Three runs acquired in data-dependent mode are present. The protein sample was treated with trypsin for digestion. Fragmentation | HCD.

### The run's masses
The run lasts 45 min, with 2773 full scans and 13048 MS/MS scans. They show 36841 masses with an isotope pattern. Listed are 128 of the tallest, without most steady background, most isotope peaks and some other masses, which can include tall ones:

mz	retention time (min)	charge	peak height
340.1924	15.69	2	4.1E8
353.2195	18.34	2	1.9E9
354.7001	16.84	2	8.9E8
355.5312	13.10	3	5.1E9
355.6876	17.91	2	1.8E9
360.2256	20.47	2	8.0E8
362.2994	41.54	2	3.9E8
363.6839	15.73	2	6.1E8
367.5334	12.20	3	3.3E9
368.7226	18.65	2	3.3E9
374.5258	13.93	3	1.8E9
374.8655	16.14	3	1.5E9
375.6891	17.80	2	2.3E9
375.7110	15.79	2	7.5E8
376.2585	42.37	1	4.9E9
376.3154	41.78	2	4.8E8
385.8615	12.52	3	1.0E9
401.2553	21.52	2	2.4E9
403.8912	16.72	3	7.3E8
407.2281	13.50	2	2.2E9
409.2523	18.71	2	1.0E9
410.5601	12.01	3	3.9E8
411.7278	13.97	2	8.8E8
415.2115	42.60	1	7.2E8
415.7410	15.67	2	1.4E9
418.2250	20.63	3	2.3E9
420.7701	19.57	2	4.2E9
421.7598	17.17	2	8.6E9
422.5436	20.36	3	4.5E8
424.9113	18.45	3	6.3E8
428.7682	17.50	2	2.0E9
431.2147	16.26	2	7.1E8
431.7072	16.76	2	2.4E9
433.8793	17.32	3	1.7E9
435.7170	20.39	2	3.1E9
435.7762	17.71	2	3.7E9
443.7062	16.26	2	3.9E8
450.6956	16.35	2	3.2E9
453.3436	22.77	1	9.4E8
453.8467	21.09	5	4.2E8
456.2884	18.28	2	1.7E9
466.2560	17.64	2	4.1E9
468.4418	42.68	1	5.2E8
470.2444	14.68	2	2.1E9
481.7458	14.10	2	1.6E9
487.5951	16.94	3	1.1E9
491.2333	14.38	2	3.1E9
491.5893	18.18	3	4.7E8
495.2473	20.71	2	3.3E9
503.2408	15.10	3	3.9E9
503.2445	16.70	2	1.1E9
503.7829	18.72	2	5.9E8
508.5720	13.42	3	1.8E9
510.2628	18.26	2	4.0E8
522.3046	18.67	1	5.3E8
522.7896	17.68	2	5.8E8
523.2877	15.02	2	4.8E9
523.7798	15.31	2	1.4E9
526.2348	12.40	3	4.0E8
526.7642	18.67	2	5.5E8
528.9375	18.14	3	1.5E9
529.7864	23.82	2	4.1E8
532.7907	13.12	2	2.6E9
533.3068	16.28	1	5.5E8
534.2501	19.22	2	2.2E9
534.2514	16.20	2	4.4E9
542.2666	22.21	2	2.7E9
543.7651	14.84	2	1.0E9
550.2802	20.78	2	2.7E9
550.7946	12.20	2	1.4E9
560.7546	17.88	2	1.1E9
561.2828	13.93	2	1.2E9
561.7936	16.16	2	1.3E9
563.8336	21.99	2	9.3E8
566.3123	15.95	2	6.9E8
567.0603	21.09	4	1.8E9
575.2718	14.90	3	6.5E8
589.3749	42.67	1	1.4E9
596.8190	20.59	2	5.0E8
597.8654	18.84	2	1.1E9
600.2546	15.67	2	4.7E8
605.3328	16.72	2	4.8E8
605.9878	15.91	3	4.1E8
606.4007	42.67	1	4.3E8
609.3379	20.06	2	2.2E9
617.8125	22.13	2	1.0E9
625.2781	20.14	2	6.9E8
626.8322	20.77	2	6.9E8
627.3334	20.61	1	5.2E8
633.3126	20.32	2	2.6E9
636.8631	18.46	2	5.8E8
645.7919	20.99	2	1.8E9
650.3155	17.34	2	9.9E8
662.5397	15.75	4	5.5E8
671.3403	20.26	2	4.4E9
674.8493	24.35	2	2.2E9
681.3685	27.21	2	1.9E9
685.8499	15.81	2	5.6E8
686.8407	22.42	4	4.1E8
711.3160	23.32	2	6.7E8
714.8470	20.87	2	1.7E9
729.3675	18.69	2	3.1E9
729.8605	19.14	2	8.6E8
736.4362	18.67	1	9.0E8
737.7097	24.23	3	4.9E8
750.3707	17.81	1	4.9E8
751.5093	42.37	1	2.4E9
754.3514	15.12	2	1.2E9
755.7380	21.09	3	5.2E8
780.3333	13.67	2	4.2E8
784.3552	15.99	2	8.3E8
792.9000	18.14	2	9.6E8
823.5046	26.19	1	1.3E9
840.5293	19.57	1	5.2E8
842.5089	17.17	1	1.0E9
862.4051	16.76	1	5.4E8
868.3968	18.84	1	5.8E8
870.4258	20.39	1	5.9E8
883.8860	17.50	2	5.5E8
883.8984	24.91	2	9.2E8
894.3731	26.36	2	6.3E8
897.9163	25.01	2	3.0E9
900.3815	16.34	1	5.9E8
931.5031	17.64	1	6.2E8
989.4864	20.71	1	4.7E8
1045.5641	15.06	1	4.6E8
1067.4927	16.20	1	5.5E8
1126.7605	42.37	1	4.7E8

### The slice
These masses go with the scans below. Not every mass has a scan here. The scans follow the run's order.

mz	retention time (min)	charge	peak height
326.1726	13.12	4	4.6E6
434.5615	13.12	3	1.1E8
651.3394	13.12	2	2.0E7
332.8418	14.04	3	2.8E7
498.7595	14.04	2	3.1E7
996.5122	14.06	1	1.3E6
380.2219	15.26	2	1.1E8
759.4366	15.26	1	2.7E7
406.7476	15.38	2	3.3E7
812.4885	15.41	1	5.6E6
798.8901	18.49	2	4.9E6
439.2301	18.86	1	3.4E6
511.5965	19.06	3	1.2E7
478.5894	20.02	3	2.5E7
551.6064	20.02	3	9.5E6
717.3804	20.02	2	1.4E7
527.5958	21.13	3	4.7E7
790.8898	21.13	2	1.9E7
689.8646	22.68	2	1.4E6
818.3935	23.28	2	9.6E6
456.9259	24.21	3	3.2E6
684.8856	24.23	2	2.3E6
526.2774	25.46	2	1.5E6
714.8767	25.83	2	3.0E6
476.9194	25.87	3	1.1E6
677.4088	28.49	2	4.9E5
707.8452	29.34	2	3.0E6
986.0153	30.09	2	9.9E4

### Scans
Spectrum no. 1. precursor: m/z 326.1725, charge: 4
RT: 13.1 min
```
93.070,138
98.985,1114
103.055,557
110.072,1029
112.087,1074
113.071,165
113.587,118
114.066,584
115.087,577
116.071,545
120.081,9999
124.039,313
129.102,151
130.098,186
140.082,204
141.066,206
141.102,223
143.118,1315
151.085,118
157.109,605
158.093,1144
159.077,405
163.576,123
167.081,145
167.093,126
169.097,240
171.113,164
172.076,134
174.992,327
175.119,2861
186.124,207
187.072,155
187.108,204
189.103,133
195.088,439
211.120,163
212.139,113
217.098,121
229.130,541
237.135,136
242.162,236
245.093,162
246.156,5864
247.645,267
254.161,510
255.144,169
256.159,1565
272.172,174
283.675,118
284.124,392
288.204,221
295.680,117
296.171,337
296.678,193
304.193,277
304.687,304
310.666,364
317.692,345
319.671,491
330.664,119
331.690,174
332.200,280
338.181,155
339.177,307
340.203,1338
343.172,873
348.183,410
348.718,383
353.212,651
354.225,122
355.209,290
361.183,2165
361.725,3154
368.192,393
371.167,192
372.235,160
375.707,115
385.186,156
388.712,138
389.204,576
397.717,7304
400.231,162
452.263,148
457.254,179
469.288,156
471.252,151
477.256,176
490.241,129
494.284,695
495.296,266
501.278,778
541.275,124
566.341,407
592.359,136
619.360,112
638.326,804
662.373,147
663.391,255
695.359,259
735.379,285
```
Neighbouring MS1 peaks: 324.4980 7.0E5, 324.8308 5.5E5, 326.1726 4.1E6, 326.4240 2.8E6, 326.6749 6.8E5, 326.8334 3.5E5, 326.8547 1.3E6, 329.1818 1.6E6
Match: RPTRPADFDAR, very strong
Fragment annotation:
imm R-NH3	112.087
imm F	120.081
int PA-CO	141.102
y1-H2O	157.109
y1-NH3	158.093
int AD-CO	159.077
int PA	169.097
y1	175.119
int AD	187.072
y2-NH3	229.130
b2-NH3	237.135
y2	246.156
b4-NH3++	247.645
b2	254.161
b4++	256.159
int PAD	284.124
b5-H2O++	295.680
b5-NH3++	296.171
b5++	304.687
b6-NH3++	331.690
b3-NH3	338.181
b6++	340.203
y3-H2O	343.172
b3	355.209
y3	361.183
b7-H2O++	388.712
b7-NH3++	389.204
b7++	397.717
int PTRP	452.263
b8++	471.252
y4-H2O	490.241
b4-NH3	494.284
int PTRPAD	638.326
b6-NH3	662.373

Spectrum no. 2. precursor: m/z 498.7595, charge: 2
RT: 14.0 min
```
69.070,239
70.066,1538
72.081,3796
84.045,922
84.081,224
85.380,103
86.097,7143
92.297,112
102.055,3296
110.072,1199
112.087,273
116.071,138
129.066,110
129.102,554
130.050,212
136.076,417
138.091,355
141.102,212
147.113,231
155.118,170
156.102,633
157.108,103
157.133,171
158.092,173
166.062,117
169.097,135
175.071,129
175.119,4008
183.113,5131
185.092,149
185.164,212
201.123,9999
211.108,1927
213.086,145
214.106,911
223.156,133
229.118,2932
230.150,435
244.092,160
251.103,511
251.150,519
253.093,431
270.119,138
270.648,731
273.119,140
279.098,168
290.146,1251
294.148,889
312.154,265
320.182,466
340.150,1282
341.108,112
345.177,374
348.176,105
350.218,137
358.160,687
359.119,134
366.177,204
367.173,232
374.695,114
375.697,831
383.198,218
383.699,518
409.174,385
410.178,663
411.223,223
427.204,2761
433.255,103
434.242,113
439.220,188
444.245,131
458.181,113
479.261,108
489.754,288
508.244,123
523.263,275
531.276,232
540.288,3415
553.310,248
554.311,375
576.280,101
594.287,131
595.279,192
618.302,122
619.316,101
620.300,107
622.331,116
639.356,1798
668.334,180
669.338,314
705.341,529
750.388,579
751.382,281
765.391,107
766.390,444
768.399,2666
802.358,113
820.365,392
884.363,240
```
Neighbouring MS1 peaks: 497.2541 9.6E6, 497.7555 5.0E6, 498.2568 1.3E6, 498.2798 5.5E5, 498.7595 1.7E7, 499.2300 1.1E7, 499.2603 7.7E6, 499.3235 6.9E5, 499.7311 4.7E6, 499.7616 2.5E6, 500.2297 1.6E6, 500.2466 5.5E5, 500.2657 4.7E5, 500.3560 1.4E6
Match: EVEVLHDR, very strong
Fragment annotation:
imm V	72.081
imm E-H2O	84.045
imm L/I	86.097
a1	102.055
imm H	110.072
imm R-NH3	112.087
y1-H2O	157.108
y1-NH3	158.092
y1	175.119
a2	201.123
b2-H2O	211.108
int LH-CO	223.156
b2	229.118
int LH	251.150
int HD	253.093
y4++	270.648
y2-NH3	273.119
y2	290.146
y5++	320.182
b3-H2O	340.150
int VLH	350.218
b3	358.160
int LHD	366.177
y6-H2O++	375.697
y3-NH3	410.178
y3	427.204
y7++	434.242
b4-H2O	439.220
int EVLH	479.261
p-H2O++	489.754
y4-NH3	523.263
y4	540.288
y5-NH3	622.331
y5	639.356
y6-H2O	750.388
y6	768.399

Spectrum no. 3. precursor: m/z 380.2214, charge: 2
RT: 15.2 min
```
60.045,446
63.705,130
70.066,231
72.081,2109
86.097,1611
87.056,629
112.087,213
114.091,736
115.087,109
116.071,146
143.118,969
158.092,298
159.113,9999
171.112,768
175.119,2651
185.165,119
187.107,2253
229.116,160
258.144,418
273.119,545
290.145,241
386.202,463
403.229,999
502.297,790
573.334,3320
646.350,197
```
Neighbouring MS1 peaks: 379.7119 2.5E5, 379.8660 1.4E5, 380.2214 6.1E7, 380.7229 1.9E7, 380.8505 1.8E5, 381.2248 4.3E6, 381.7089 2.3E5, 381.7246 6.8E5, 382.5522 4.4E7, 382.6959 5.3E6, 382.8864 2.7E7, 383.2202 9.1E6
Match: SVAVLDR, very strong
Fragment annotation:
a1	60.045
imm V	72.081
imm L/I	86.097
imm R-NH3	112.087
int VA-CO	143.118
y1-NH3	158.092
a2	159.113
int VA	171.112
y1	175.119
b2	187.107
int LD	229.116
b3	258.144
y2-NH3	273.119
y2	290.145
y3-NH3	386.202
y3	403.229
y4	502.297
y5	573.334

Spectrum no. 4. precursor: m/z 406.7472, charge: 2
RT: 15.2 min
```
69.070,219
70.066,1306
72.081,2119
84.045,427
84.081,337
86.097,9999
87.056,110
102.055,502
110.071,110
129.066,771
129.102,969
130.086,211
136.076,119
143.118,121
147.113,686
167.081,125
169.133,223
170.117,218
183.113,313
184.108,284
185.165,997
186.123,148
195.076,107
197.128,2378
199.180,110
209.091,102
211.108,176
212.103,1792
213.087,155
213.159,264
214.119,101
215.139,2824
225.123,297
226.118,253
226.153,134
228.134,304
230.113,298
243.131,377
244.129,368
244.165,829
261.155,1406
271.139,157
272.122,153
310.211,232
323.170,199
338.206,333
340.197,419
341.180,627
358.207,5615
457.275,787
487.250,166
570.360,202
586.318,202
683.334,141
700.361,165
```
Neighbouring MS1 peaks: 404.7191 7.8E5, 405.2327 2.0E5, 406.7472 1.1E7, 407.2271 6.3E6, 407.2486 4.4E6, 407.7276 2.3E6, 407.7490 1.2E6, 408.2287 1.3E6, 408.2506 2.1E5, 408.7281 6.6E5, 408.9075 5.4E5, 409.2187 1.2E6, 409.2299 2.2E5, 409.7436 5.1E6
Match: EIIVPNK, very strong
Fragment annotation:
imm P	70.066
imm V	72.081
imm E-H2O	84.045
imm K-NH3	84.081
imm L/I	86.097
imm N	87.056
a1	102.055
y1-H2O	129.102
y1-NH3	130.086
y1	147.113
int VP-CO	169.133
int PN-CO	184.108
int IV-CO	185.165
int VP	197.128
int PN	212.103
int IV	213.159
a2	215.139
b2-H2O	225.123
b2	243.131
y2-NH3	244.129
y2	261.155
int IVP	310.211
b3-H2O	338.206
y3-H2O	340.197
y3-NH3	341.180
y3	358.207
y4	457.275
y5	570.360

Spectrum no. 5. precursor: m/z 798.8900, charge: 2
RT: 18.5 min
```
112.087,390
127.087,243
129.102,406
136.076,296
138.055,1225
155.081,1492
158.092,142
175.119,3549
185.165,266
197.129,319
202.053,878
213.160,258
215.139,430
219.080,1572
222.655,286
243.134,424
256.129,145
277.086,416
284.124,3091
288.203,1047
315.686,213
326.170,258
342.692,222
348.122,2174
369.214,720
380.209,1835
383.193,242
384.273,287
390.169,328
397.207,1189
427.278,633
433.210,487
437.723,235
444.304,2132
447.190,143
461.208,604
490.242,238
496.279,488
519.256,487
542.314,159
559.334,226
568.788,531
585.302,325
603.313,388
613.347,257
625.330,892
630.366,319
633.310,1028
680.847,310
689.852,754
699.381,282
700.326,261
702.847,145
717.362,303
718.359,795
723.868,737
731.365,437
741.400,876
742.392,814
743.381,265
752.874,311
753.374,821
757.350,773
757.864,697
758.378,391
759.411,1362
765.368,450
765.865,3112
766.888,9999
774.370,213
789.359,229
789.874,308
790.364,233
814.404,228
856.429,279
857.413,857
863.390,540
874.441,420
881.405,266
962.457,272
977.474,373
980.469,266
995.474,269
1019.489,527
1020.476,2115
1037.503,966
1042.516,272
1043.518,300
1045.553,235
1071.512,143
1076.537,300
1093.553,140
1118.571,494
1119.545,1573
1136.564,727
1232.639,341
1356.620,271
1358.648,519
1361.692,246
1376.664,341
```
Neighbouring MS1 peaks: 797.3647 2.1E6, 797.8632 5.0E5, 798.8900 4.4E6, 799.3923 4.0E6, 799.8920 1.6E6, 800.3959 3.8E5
Match: AM[+15.9949]EIVYDEADLRR, very strong
Fragment annotation:
imm R-NH3	112.087
imm Y	136.076
b2-CH4SO	155.081
y1-NH3	158.092
y1	175.119
int IV-CO	185.165
int IV	213.160
int EI-CO	215.139
b2	219.080
int EI	243.134
int M[+15.9949]E	277.086
b3-CH4SO	284.124
b3	348.122
y6++	380.209
int M[+15.9949]EI	390.169
b4-CH4SO	397.207
y3-NH3	427.278
a4	433.210
y7++	437.723
y3	444.304
b4	461.208
b5-CH4SO	496.279
y8++	519.256
y4	559.334
y9++	568.788
y5-NH3	613.347
y10++	625.330
y5	630.366
y11-H2O++	680.847
y11++	689.852
y6-H2O	741.400
y6	759.411
p-CH4SO++	766.888
b7-CH4SO	774.370
y7-H2O	856.429
y7-NH3	857.413
y7	874.441
y8-H2O	1019.489
y8-NH3	1020.476
y8	1037.503
y9-NH3	1119.545
y9	1136.564

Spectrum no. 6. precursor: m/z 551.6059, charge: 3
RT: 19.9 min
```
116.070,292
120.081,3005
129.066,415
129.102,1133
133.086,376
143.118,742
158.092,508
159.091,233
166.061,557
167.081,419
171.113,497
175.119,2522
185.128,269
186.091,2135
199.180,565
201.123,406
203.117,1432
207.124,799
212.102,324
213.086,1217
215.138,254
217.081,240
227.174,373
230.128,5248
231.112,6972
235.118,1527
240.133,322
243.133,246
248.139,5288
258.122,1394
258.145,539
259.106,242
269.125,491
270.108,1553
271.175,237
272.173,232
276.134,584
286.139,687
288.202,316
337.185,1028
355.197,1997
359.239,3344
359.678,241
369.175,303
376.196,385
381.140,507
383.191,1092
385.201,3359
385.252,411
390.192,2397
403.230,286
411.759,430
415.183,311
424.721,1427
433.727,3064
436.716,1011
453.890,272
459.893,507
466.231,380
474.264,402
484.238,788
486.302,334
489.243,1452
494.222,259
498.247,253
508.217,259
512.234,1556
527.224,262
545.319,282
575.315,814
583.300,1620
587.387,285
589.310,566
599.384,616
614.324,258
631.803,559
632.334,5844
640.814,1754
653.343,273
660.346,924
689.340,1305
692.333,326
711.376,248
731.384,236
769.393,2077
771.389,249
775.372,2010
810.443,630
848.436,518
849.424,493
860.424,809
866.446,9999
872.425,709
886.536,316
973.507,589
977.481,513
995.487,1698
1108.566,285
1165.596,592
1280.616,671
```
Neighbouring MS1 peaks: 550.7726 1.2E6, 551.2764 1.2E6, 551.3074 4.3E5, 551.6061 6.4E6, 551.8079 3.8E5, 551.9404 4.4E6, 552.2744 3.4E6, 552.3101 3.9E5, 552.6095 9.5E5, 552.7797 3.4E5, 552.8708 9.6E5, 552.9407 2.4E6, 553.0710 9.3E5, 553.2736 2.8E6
Match: QFPDGIEPHGTDALR, very strong
Fragment annotation:
imm F	120.081
int GI-CO	143.118
y1-NH3	158.092
int GI	171.113
y1	175.119
int AL	185.128
int PH-CO	207.124
int PD	213.086
int IE-CO	215.138
int TD	217.081
int PH	235.118
int IE	243.133
a2	248.139
b2-H2O	258.122
b2-NH3	259.106
int PDG	270.108
y2-NH3	271.175
b2	276.134
int DGI	286.139
y2	288.202
y3	359.239
y7-H2O++	376.196
int PDGI	383.191
y7++	385.201
int DGIE	415.183
y8-H2O++	424.721
y8++	433.727
y13+++	459.893
y4	474.264
y9-H2O++	489.243
y9++	498.247
int PHGTD	508.217
int PDGIE	512.234
b5-H2O	527.224
y5	575.315
y11++	583.300
y6-H2O	614.324
y12-H2O++	631.803
y6	632.334
y12++	640.814
y13++	689.340
y7	769.393
y8-H2O	848.436
y8-NH3	849.424
y8	866.446
y9-H2O	977.481
y9	995.487
y10	1108.566
y11	1165.596
y12	1280.616

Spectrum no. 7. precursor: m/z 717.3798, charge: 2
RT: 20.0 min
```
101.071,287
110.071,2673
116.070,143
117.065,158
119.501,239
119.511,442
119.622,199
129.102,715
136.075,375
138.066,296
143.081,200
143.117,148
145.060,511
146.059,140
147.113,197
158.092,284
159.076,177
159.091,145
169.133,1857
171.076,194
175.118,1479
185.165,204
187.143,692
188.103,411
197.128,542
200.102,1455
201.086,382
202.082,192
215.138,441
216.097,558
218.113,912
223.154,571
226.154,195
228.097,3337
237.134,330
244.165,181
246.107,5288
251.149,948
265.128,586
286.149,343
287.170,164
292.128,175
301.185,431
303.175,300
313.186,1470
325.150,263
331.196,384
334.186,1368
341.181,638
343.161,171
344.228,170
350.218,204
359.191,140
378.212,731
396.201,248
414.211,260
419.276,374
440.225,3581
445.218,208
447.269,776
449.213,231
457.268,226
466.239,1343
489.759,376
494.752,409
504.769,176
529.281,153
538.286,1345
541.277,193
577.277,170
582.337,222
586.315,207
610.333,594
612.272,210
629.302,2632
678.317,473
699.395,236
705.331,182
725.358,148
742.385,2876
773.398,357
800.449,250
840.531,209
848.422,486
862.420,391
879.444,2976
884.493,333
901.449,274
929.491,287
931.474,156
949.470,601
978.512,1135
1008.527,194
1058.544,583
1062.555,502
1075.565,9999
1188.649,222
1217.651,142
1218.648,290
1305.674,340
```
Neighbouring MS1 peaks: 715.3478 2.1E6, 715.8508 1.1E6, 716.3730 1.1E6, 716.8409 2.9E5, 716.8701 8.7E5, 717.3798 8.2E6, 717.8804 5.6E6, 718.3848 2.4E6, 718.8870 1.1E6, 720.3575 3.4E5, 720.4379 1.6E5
Match: SGTIPVHLYYQR, very strong
Fragment annotation:
imm Q	101.071
imm H	110.071
a2	117.065
imm Y	136.075
b2	145.060
y1-NH3	158.092
int GT	159.076
int PV-CO	169.133
y1	175.118
int TI-CO	187.143
int PV	197.128
int TI	215.138
a3	218.113
int HL-CO	223.154
b3-H2O	228.097
int VH	237.134
b3	246.107
int HL	251.149
y2-NH3	286.149
int YQ	292.128
y2	303.175
a4	331.196
int PVH	334.186
b4-H2O	341.181
int VHL	350.218
b4	359.191
int HLY	414.211
y6++	440.225
int IPVH	447.269
y3-NH3	449.213
y3	466.239
y7++	489.759
y8++	538.286
int HLYY	577.277
y9-NH3++	586.315
int PVHLY	610.333
y4-NH3	612.272
y4	629.302
y5-NH3	725.358
y5	742.385
int PVHLYY	773.398
y6-NH3	862.420
y6	879.444
y7	978.512
y8-NH3	1058.544
y8	1075.565
y9	1188.649

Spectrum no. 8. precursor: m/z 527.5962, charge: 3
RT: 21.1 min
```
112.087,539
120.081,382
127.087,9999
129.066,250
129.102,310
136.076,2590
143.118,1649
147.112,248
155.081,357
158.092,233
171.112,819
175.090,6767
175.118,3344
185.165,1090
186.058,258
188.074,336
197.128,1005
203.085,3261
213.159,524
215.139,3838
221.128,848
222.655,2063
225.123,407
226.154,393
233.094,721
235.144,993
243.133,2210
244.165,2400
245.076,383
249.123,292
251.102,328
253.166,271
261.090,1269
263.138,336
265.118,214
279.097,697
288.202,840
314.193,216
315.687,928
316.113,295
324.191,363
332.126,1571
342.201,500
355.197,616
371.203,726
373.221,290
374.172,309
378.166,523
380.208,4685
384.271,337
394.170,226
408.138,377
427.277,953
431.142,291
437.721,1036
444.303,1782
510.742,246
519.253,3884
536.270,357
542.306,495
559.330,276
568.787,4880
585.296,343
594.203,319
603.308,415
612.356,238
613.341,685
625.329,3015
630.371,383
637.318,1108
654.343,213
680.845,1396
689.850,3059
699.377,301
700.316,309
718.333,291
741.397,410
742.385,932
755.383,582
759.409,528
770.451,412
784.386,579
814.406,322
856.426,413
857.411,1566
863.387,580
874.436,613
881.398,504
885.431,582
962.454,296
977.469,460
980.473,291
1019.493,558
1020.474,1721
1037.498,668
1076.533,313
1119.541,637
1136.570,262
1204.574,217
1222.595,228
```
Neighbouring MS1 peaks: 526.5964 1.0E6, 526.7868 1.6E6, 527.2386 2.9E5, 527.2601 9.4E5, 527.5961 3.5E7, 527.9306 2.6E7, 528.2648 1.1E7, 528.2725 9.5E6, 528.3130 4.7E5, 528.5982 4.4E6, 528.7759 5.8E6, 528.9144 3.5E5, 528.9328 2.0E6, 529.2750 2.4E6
Relative to scan 5, the neutral mass is about 16.00 Da lighter. The peaks in common include scan 5's y7, y7++, y8, y8++, y9, y9++, y10++ and y11++. Shifted by that mass: that scan's b2 to 203.085, b3 to 332.126.
Match: AMEIVYDEADLRR, very strong
Fragment annotation:
imm R-NH3	112.087
imm Y	136.076
y1-NH3	158.092
a2	175.090
y1	175.118
int IV-CO	185.165
b2	203.085
int IV	213.159
int EI-CO	215.139
y3++	222.655
int EI-H2O	225.123
int ME-CO	233.094
int VY-CO	235.144
int EI	243.133
int DE	245.076
int YD-CO	251.102
int ME	261.090
int VY	263.138
int YD	279.097
y2-NH3	314.193
y5++	315.687
int DEA	316.113
int EIV-H2O	324.191
b3	332.126
int EIV	342.201
y6-H2O++	371.203
int MEI	374.172
int VYD	378.166
y6++	380.208
int YDE	408.138
y3-NH3	427.277
int DEAD	431.142
y7++	437.721
y3	444.303
y8-NH3++	510.742
y8++	519.253
y4-NH3	542.306
y4	559.330
y9++	568.787
y5-H2O	612.356
y5-NH3	613.341
y10++	625.329
y5	630.371
y11-H2O++	680.845
y11++	689.850
y6-H2O	741.397
y6-NH3	742.385
y6	759.409
y7-H2O	856.426
y7-NH3	857.411
y7	874.436
y8-H2O	1019.493
y8-NH3	1020.474
y8	1037.498
y9-NH3	1119.541
y9	1136.570

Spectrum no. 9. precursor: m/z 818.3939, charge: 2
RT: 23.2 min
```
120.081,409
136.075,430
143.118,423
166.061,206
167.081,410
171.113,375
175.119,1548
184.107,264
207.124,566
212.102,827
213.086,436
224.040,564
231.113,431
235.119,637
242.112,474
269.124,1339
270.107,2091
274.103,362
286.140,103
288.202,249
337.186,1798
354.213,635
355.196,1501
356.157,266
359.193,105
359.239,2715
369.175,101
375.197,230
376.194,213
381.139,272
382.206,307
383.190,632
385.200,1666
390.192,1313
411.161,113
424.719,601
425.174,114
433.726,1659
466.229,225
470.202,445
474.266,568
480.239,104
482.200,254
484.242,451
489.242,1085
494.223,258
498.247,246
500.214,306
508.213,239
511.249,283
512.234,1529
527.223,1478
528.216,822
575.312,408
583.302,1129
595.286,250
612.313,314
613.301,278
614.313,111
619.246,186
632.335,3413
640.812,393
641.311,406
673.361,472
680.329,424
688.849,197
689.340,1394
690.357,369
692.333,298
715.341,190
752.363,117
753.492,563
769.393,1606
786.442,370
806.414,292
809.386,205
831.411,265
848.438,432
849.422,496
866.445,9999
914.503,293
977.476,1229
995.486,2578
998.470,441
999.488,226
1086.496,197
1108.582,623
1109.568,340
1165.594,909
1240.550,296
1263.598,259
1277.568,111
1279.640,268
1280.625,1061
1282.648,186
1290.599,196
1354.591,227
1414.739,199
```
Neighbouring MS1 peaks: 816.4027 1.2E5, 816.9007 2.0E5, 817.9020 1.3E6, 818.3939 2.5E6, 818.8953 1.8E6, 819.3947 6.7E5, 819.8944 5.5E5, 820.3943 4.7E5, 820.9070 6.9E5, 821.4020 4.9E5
Compared with scan 6, this peptide measures about 17.02 Da lighter. Recurring here: that scan's y9, y9++, y10, y11, y11++, y12, y12++ and y13++.
Match: [-17.0265]-QFPDGIEPHGTDALR, very strong
Fragment annotation:
imm F	120.081
int GI-CO	143.118
int GI	171.113
y1	175.119
int PH-CO	207.124
int PD	213.086
a2	231.113
int PH	235.119
int PDG	270.107
int GTD	274.103
int DGI	286.140
y2	288.202
b3	356.157
y3	359.239
y7-H2O++	376.194
int PDGI	383.190
y7++	385.200
int HGTD	411.161
y8-H2O++	424.719
y8++	433.726
y4	474.266
y9-H2O++	489.242
y9++	498.247
int PHGTD	508.213
int PDGIE	512.234
y5	575.312
y11++	583.302
y6	632.335
y12++	640.812
y12++ M+1	641.311
y13-H2O++	680.329
y13++	689.340
y7-NH3	752.363
y7	769.393
p-H2O++	809.386
y8-H2O	848.438
y8-NH3	849.422
y8	866.445
y9-H2O	977.476
y9	995.486
y10	1108.582
y11	1165.594
y12-NH3	1263.598
y12	1280.625

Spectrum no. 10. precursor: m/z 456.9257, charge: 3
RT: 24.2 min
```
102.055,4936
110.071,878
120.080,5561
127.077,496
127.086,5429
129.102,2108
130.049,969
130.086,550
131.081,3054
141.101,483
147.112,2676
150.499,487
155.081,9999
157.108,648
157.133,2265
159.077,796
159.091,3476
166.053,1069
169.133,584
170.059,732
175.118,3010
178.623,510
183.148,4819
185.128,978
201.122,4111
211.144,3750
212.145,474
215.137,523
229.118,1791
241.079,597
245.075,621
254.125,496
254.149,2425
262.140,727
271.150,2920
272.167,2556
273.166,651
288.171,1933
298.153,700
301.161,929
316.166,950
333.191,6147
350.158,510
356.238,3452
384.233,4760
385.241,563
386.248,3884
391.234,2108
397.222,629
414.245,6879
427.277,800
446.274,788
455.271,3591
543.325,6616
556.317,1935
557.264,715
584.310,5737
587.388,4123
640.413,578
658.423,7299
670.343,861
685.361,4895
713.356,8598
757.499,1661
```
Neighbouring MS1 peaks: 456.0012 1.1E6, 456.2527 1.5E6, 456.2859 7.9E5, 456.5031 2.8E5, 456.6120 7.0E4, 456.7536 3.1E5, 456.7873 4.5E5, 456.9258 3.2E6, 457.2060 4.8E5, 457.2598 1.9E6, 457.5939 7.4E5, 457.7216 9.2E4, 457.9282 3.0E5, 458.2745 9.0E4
Match: RNIAEEIPIWK, very strong
Fragment annotation:
imm E	102.055
y1-H2O	129.102
y1-NH3	130.086
y1	147.112
imm W	159.091
b2-NH3	254.125
b2	271.150
y4++	272.167
y2-NH3	316.166
y2	333.191
a3	356.238
b3	384.233
int PIW	397.222
a4	427.277
y3	446.274
b4	455.271
y4	543.325
a5	556.317
b5	584.310
a6	685.361
b6	713.356

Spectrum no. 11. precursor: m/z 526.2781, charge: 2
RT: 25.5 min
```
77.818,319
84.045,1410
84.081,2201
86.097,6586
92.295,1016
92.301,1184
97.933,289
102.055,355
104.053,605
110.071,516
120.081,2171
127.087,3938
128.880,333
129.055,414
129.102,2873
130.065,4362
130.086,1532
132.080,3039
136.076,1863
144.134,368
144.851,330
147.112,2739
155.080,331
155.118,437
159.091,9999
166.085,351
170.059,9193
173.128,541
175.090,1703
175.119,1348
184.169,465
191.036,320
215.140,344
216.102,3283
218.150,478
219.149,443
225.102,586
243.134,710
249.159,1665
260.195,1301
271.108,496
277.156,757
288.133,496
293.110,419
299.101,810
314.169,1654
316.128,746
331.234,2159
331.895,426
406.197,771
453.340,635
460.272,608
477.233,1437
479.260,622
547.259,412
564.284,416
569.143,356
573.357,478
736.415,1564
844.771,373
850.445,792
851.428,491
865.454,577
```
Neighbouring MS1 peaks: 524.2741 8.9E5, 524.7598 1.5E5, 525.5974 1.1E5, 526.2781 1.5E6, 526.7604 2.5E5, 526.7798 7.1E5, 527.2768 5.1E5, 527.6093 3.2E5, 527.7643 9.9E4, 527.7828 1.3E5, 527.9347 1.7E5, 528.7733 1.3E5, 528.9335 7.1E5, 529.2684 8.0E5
Match: WEYLEALK, very strong
Fragment annotation:
imm E-H2O	84.045
imm K-NH3	84.081
imm L/I	86.097
imm E	102.055
y1-H2O	129.102
y1-NH3	130.086
imm Y	136.076
y1	147.112
imm W	159.091
y2	260.195
a2	288.133
int LEA	314.169
b2	316.128
y3	331.234
int EYL	406.197
y4	460.272
int YLEA	477.233
y5	573.357
y6	736.415
y7	865.454

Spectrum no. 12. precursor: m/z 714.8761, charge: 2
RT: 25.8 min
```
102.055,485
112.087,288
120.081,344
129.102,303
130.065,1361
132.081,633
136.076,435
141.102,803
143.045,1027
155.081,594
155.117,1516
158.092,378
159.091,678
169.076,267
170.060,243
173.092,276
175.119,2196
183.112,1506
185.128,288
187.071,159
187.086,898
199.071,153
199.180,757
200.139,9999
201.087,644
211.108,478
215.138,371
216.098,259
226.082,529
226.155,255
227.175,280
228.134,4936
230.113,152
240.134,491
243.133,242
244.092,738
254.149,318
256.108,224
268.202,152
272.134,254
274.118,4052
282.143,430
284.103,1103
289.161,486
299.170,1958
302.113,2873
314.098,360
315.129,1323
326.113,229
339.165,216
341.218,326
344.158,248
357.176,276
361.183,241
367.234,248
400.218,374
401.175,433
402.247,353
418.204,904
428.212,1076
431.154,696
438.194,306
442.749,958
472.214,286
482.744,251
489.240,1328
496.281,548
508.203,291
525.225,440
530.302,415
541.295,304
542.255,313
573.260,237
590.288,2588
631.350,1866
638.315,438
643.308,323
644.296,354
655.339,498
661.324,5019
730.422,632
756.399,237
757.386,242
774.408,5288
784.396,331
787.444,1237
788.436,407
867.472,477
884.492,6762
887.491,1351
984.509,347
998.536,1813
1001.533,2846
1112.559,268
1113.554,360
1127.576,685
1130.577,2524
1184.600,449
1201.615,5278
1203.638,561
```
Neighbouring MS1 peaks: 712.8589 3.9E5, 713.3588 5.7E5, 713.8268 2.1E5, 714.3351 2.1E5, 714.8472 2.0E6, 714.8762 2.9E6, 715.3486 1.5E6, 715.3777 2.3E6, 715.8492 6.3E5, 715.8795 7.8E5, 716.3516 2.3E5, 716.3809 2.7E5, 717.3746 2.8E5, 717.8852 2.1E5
Match: NIAENLLATAGGER, very strong
Fragment annotation:
imm E	102.055
imm R-NH3	112.087
int AT-H2O	155.081
y1-NH3	158.092
int AT	173.092
y1	175.119
int IA	185.128
int GE	187.071
int LL-CO	199.180
a2	200.139
int AE	201.087
b2-NH3	211.108
int EN-CO	216.098
int EN-H2O	226.082
int LL	227.175
b2	228.134
int TAG	230.113
int EN	244.092
b3-NH3	282.143
b3	299.170
int AEN	315.129
int ENL-H2O	339.165
int NLL	341.218
y3-NH3	344.158
int ENL	357.176
y3	361.183
a4	400.218
y4-NH3	401.175
y4	418.204
b4	428.212
y5-NH3	472.214
y5	489.240
b5-NH3	525.225
b5	542.255
y6-NH3	573.260
y6	590.288
b6-NH3	638.315
y7-H2O	643.308
y7-NH3	644.296
b6	655.339
y7	661.324
y8-H2O	756.399
y8-NH3	757.386
y8	774.408
y9	887.491
y10-NH3	984.509
y10	1001.533
y11-H2O	1112.559
y11-NH3	1113.554
y11	1130.577
y12	1201.615
Probable co-eluting peptide: DWENPGVTQLNR [z=2] - y2 289.161, b2 302.113, y3 402.247, b3 431.154, y4 530.302, y5 631.350, y6 730.422, y7 787.444, y8 884.492, y9 998.536, y10 1127.576

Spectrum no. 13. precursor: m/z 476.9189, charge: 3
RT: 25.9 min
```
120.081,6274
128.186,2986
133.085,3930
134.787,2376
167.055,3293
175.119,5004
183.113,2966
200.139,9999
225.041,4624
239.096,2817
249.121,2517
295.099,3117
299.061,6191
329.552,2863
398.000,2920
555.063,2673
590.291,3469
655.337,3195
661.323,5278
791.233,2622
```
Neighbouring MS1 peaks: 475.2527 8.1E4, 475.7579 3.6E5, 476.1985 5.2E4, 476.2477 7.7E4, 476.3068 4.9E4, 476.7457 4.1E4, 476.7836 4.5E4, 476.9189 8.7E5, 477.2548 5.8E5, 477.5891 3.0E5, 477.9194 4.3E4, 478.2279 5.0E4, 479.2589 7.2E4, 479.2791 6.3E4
The same neutral mass as scan 12, in a different charge state and at about the same time. Shared peaks include that scan's b6, y1, y6 and y7.
Match: NIAENLLATAGGER, strong
Fragment annotation:
y1	175.119
a2	200.139
y6	590.291
b6	655.337
y7	661.323

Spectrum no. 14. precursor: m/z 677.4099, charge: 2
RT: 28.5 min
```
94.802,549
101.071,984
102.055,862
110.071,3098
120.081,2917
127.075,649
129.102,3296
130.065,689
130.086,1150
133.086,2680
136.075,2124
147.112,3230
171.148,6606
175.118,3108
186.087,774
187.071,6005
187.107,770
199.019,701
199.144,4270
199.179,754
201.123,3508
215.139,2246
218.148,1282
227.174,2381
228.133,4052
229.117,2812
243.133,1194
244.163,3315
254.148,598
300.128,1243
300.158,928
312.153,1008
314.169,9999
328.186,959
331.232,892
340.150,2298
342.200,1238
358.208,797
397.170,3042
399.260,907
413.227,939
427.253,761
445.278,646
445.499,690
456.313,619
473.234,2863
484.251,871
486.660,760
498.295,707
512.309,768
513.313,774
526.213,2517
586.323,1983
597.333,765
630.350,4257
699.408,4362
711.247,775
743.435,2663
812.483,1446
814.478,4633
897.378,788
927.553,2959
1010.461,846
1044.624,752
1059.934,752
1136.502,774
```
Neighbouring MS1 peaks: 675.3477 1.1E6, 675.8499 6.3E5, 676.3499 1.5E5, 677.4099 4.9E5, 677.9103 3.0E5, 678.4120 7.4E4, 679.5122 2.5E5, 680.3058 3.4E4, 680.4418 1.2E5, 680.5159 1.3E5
Match: VVDILALGQNIAK, very strong
Fragment annotation:
imm Q	101.071
y1-H2O	129.102
y1-NH3	130.086
y1	147.112
a2	171.148
b2	199.144
y2-NH3	201.123
y2	218.148
int GQN	300.128
b3	314.169
int VDI	328.186
y3	331.232
int DIL	342.200
a4	399.260
b4	427.253
y4	445.278
y10-NH3++	512.309
y6	630.350
y7	743.435
y8	814.478
y9	927.553

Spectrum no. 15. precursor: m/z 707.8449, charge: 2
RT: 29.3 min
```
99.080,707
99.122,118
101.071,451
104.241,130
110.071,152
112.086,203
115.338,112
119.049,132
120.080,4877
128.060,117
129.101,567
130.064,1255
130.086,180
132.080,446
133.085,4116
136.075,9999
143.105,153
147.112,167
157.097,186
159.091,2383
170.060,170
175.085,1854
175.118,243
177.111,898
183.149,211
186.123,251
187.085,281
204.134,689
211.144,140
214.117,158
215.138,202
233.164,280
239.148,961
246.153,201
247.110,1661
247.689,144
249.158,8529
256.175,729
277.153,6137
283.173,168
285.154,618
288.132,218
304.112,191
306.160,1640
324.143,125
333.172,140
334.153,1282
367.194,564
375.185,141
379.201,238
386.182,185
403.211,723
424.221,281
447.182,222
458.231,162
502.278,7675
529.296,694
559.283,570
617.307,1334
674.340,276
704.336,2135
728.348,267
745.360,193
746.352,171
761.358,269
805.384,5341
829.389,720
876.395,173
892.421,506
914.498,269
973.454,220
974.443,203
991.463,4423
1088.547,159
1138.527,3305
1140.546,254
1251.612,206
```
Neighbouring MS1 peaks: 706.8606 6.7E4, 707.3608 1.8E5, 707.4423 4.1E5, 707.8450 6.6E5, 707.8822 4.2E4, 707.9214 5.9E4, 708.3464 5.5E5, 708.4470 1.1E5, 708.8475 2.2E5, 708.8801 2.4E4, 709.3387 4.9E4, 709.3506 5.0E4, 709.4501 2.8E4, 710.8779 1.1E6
Match: YLFWTSDVRPM, very strong
Fragment annotation:
imm R-NH3	112.086
imm F	120.080
imm Y	136.075
imm W	159.091
y2	247.110
a2	249.158
int VR	256.175
b2	277.153
int WT	288.132
int TSD	304.112
int FW-CO	306.160
int FW	334.153
y3-NH3	386.182
y3	403.211
b3	424.221
int SDVR	458.231
y4	502.278
y5	617.307
y6	704.336
y7	805.384
y8-H2O	973.454
y8-NH3	974.443
y8	991.463
y9	1138.527
y10	1251.612

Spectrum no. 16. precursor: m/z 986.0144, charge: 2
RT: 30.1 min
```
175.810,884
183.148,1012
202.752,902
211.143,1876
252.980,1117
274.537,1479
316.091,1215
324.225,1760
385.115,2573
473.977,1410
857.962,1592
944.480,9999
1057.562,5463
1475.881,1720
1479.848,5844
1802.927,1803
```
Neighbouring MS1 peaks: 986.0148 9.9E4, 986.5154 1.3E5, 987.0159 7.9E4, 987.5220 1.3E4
Match: EGM[+15.9949]SAPLLVLPESGGAWLK, weak
Fragment annotation:
int PL-CO	183.148
int PL	211.143
b3-H2O	316.091
int PLL	324.225
y9	944.480
y10	1057.562
y14	1479.848

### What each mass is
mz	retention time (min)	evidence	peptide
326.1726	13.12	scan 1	RPTRPADFDAR
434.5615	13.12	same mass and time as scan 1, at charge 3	RPTRPADFDAR
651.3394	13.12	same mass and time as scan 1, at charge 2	RPTRPADFDAR
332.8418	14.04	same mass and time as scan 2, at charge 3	EVEVLHDR
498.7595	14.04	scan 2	EVEVLHDR
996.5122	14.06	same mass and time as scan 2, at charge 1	EVEVLHDR
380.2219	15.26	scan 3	SVAVLDR
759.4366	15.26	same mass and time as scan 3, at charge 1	SVAVLDR
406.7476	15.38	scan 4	EIIVPNK
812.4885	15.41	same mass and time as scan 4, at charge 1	EIIVPNK
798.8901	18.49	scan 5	AM[+15.9949]EIVYDEADLRR
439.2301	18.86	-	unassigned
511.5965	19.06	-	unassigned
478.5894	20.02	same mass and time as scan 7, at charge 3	SGTIPVHLYYQR
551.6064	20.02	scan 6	QFPDGIEPHGTDALR
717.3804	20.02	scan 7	SGTIPVHLYYQR
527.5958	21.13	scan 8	AMEIVYDEADLRR
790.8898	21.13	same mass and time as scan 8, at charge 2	AMEIVYDEADLRR
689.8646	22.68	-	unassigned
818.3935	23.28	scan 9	[-17.0265]-QFPDGIEPHGTDALR
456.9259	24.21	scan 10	RNIAEEIPIWK
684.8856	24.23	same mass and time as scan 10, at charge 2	RNIAEEIPIWK
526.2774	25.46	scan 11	WEYLEALK
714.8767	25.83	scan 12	NIAENLLATAGGER
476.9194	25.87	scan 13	NIAENLLATAGGER
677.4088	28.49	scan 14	VVDILALGQNIAK
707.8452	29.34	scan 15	YLFWTSDVRPM
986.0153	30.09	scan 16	EGM[+15.9949]SAPLLVLPESGGAWLK (uncertain)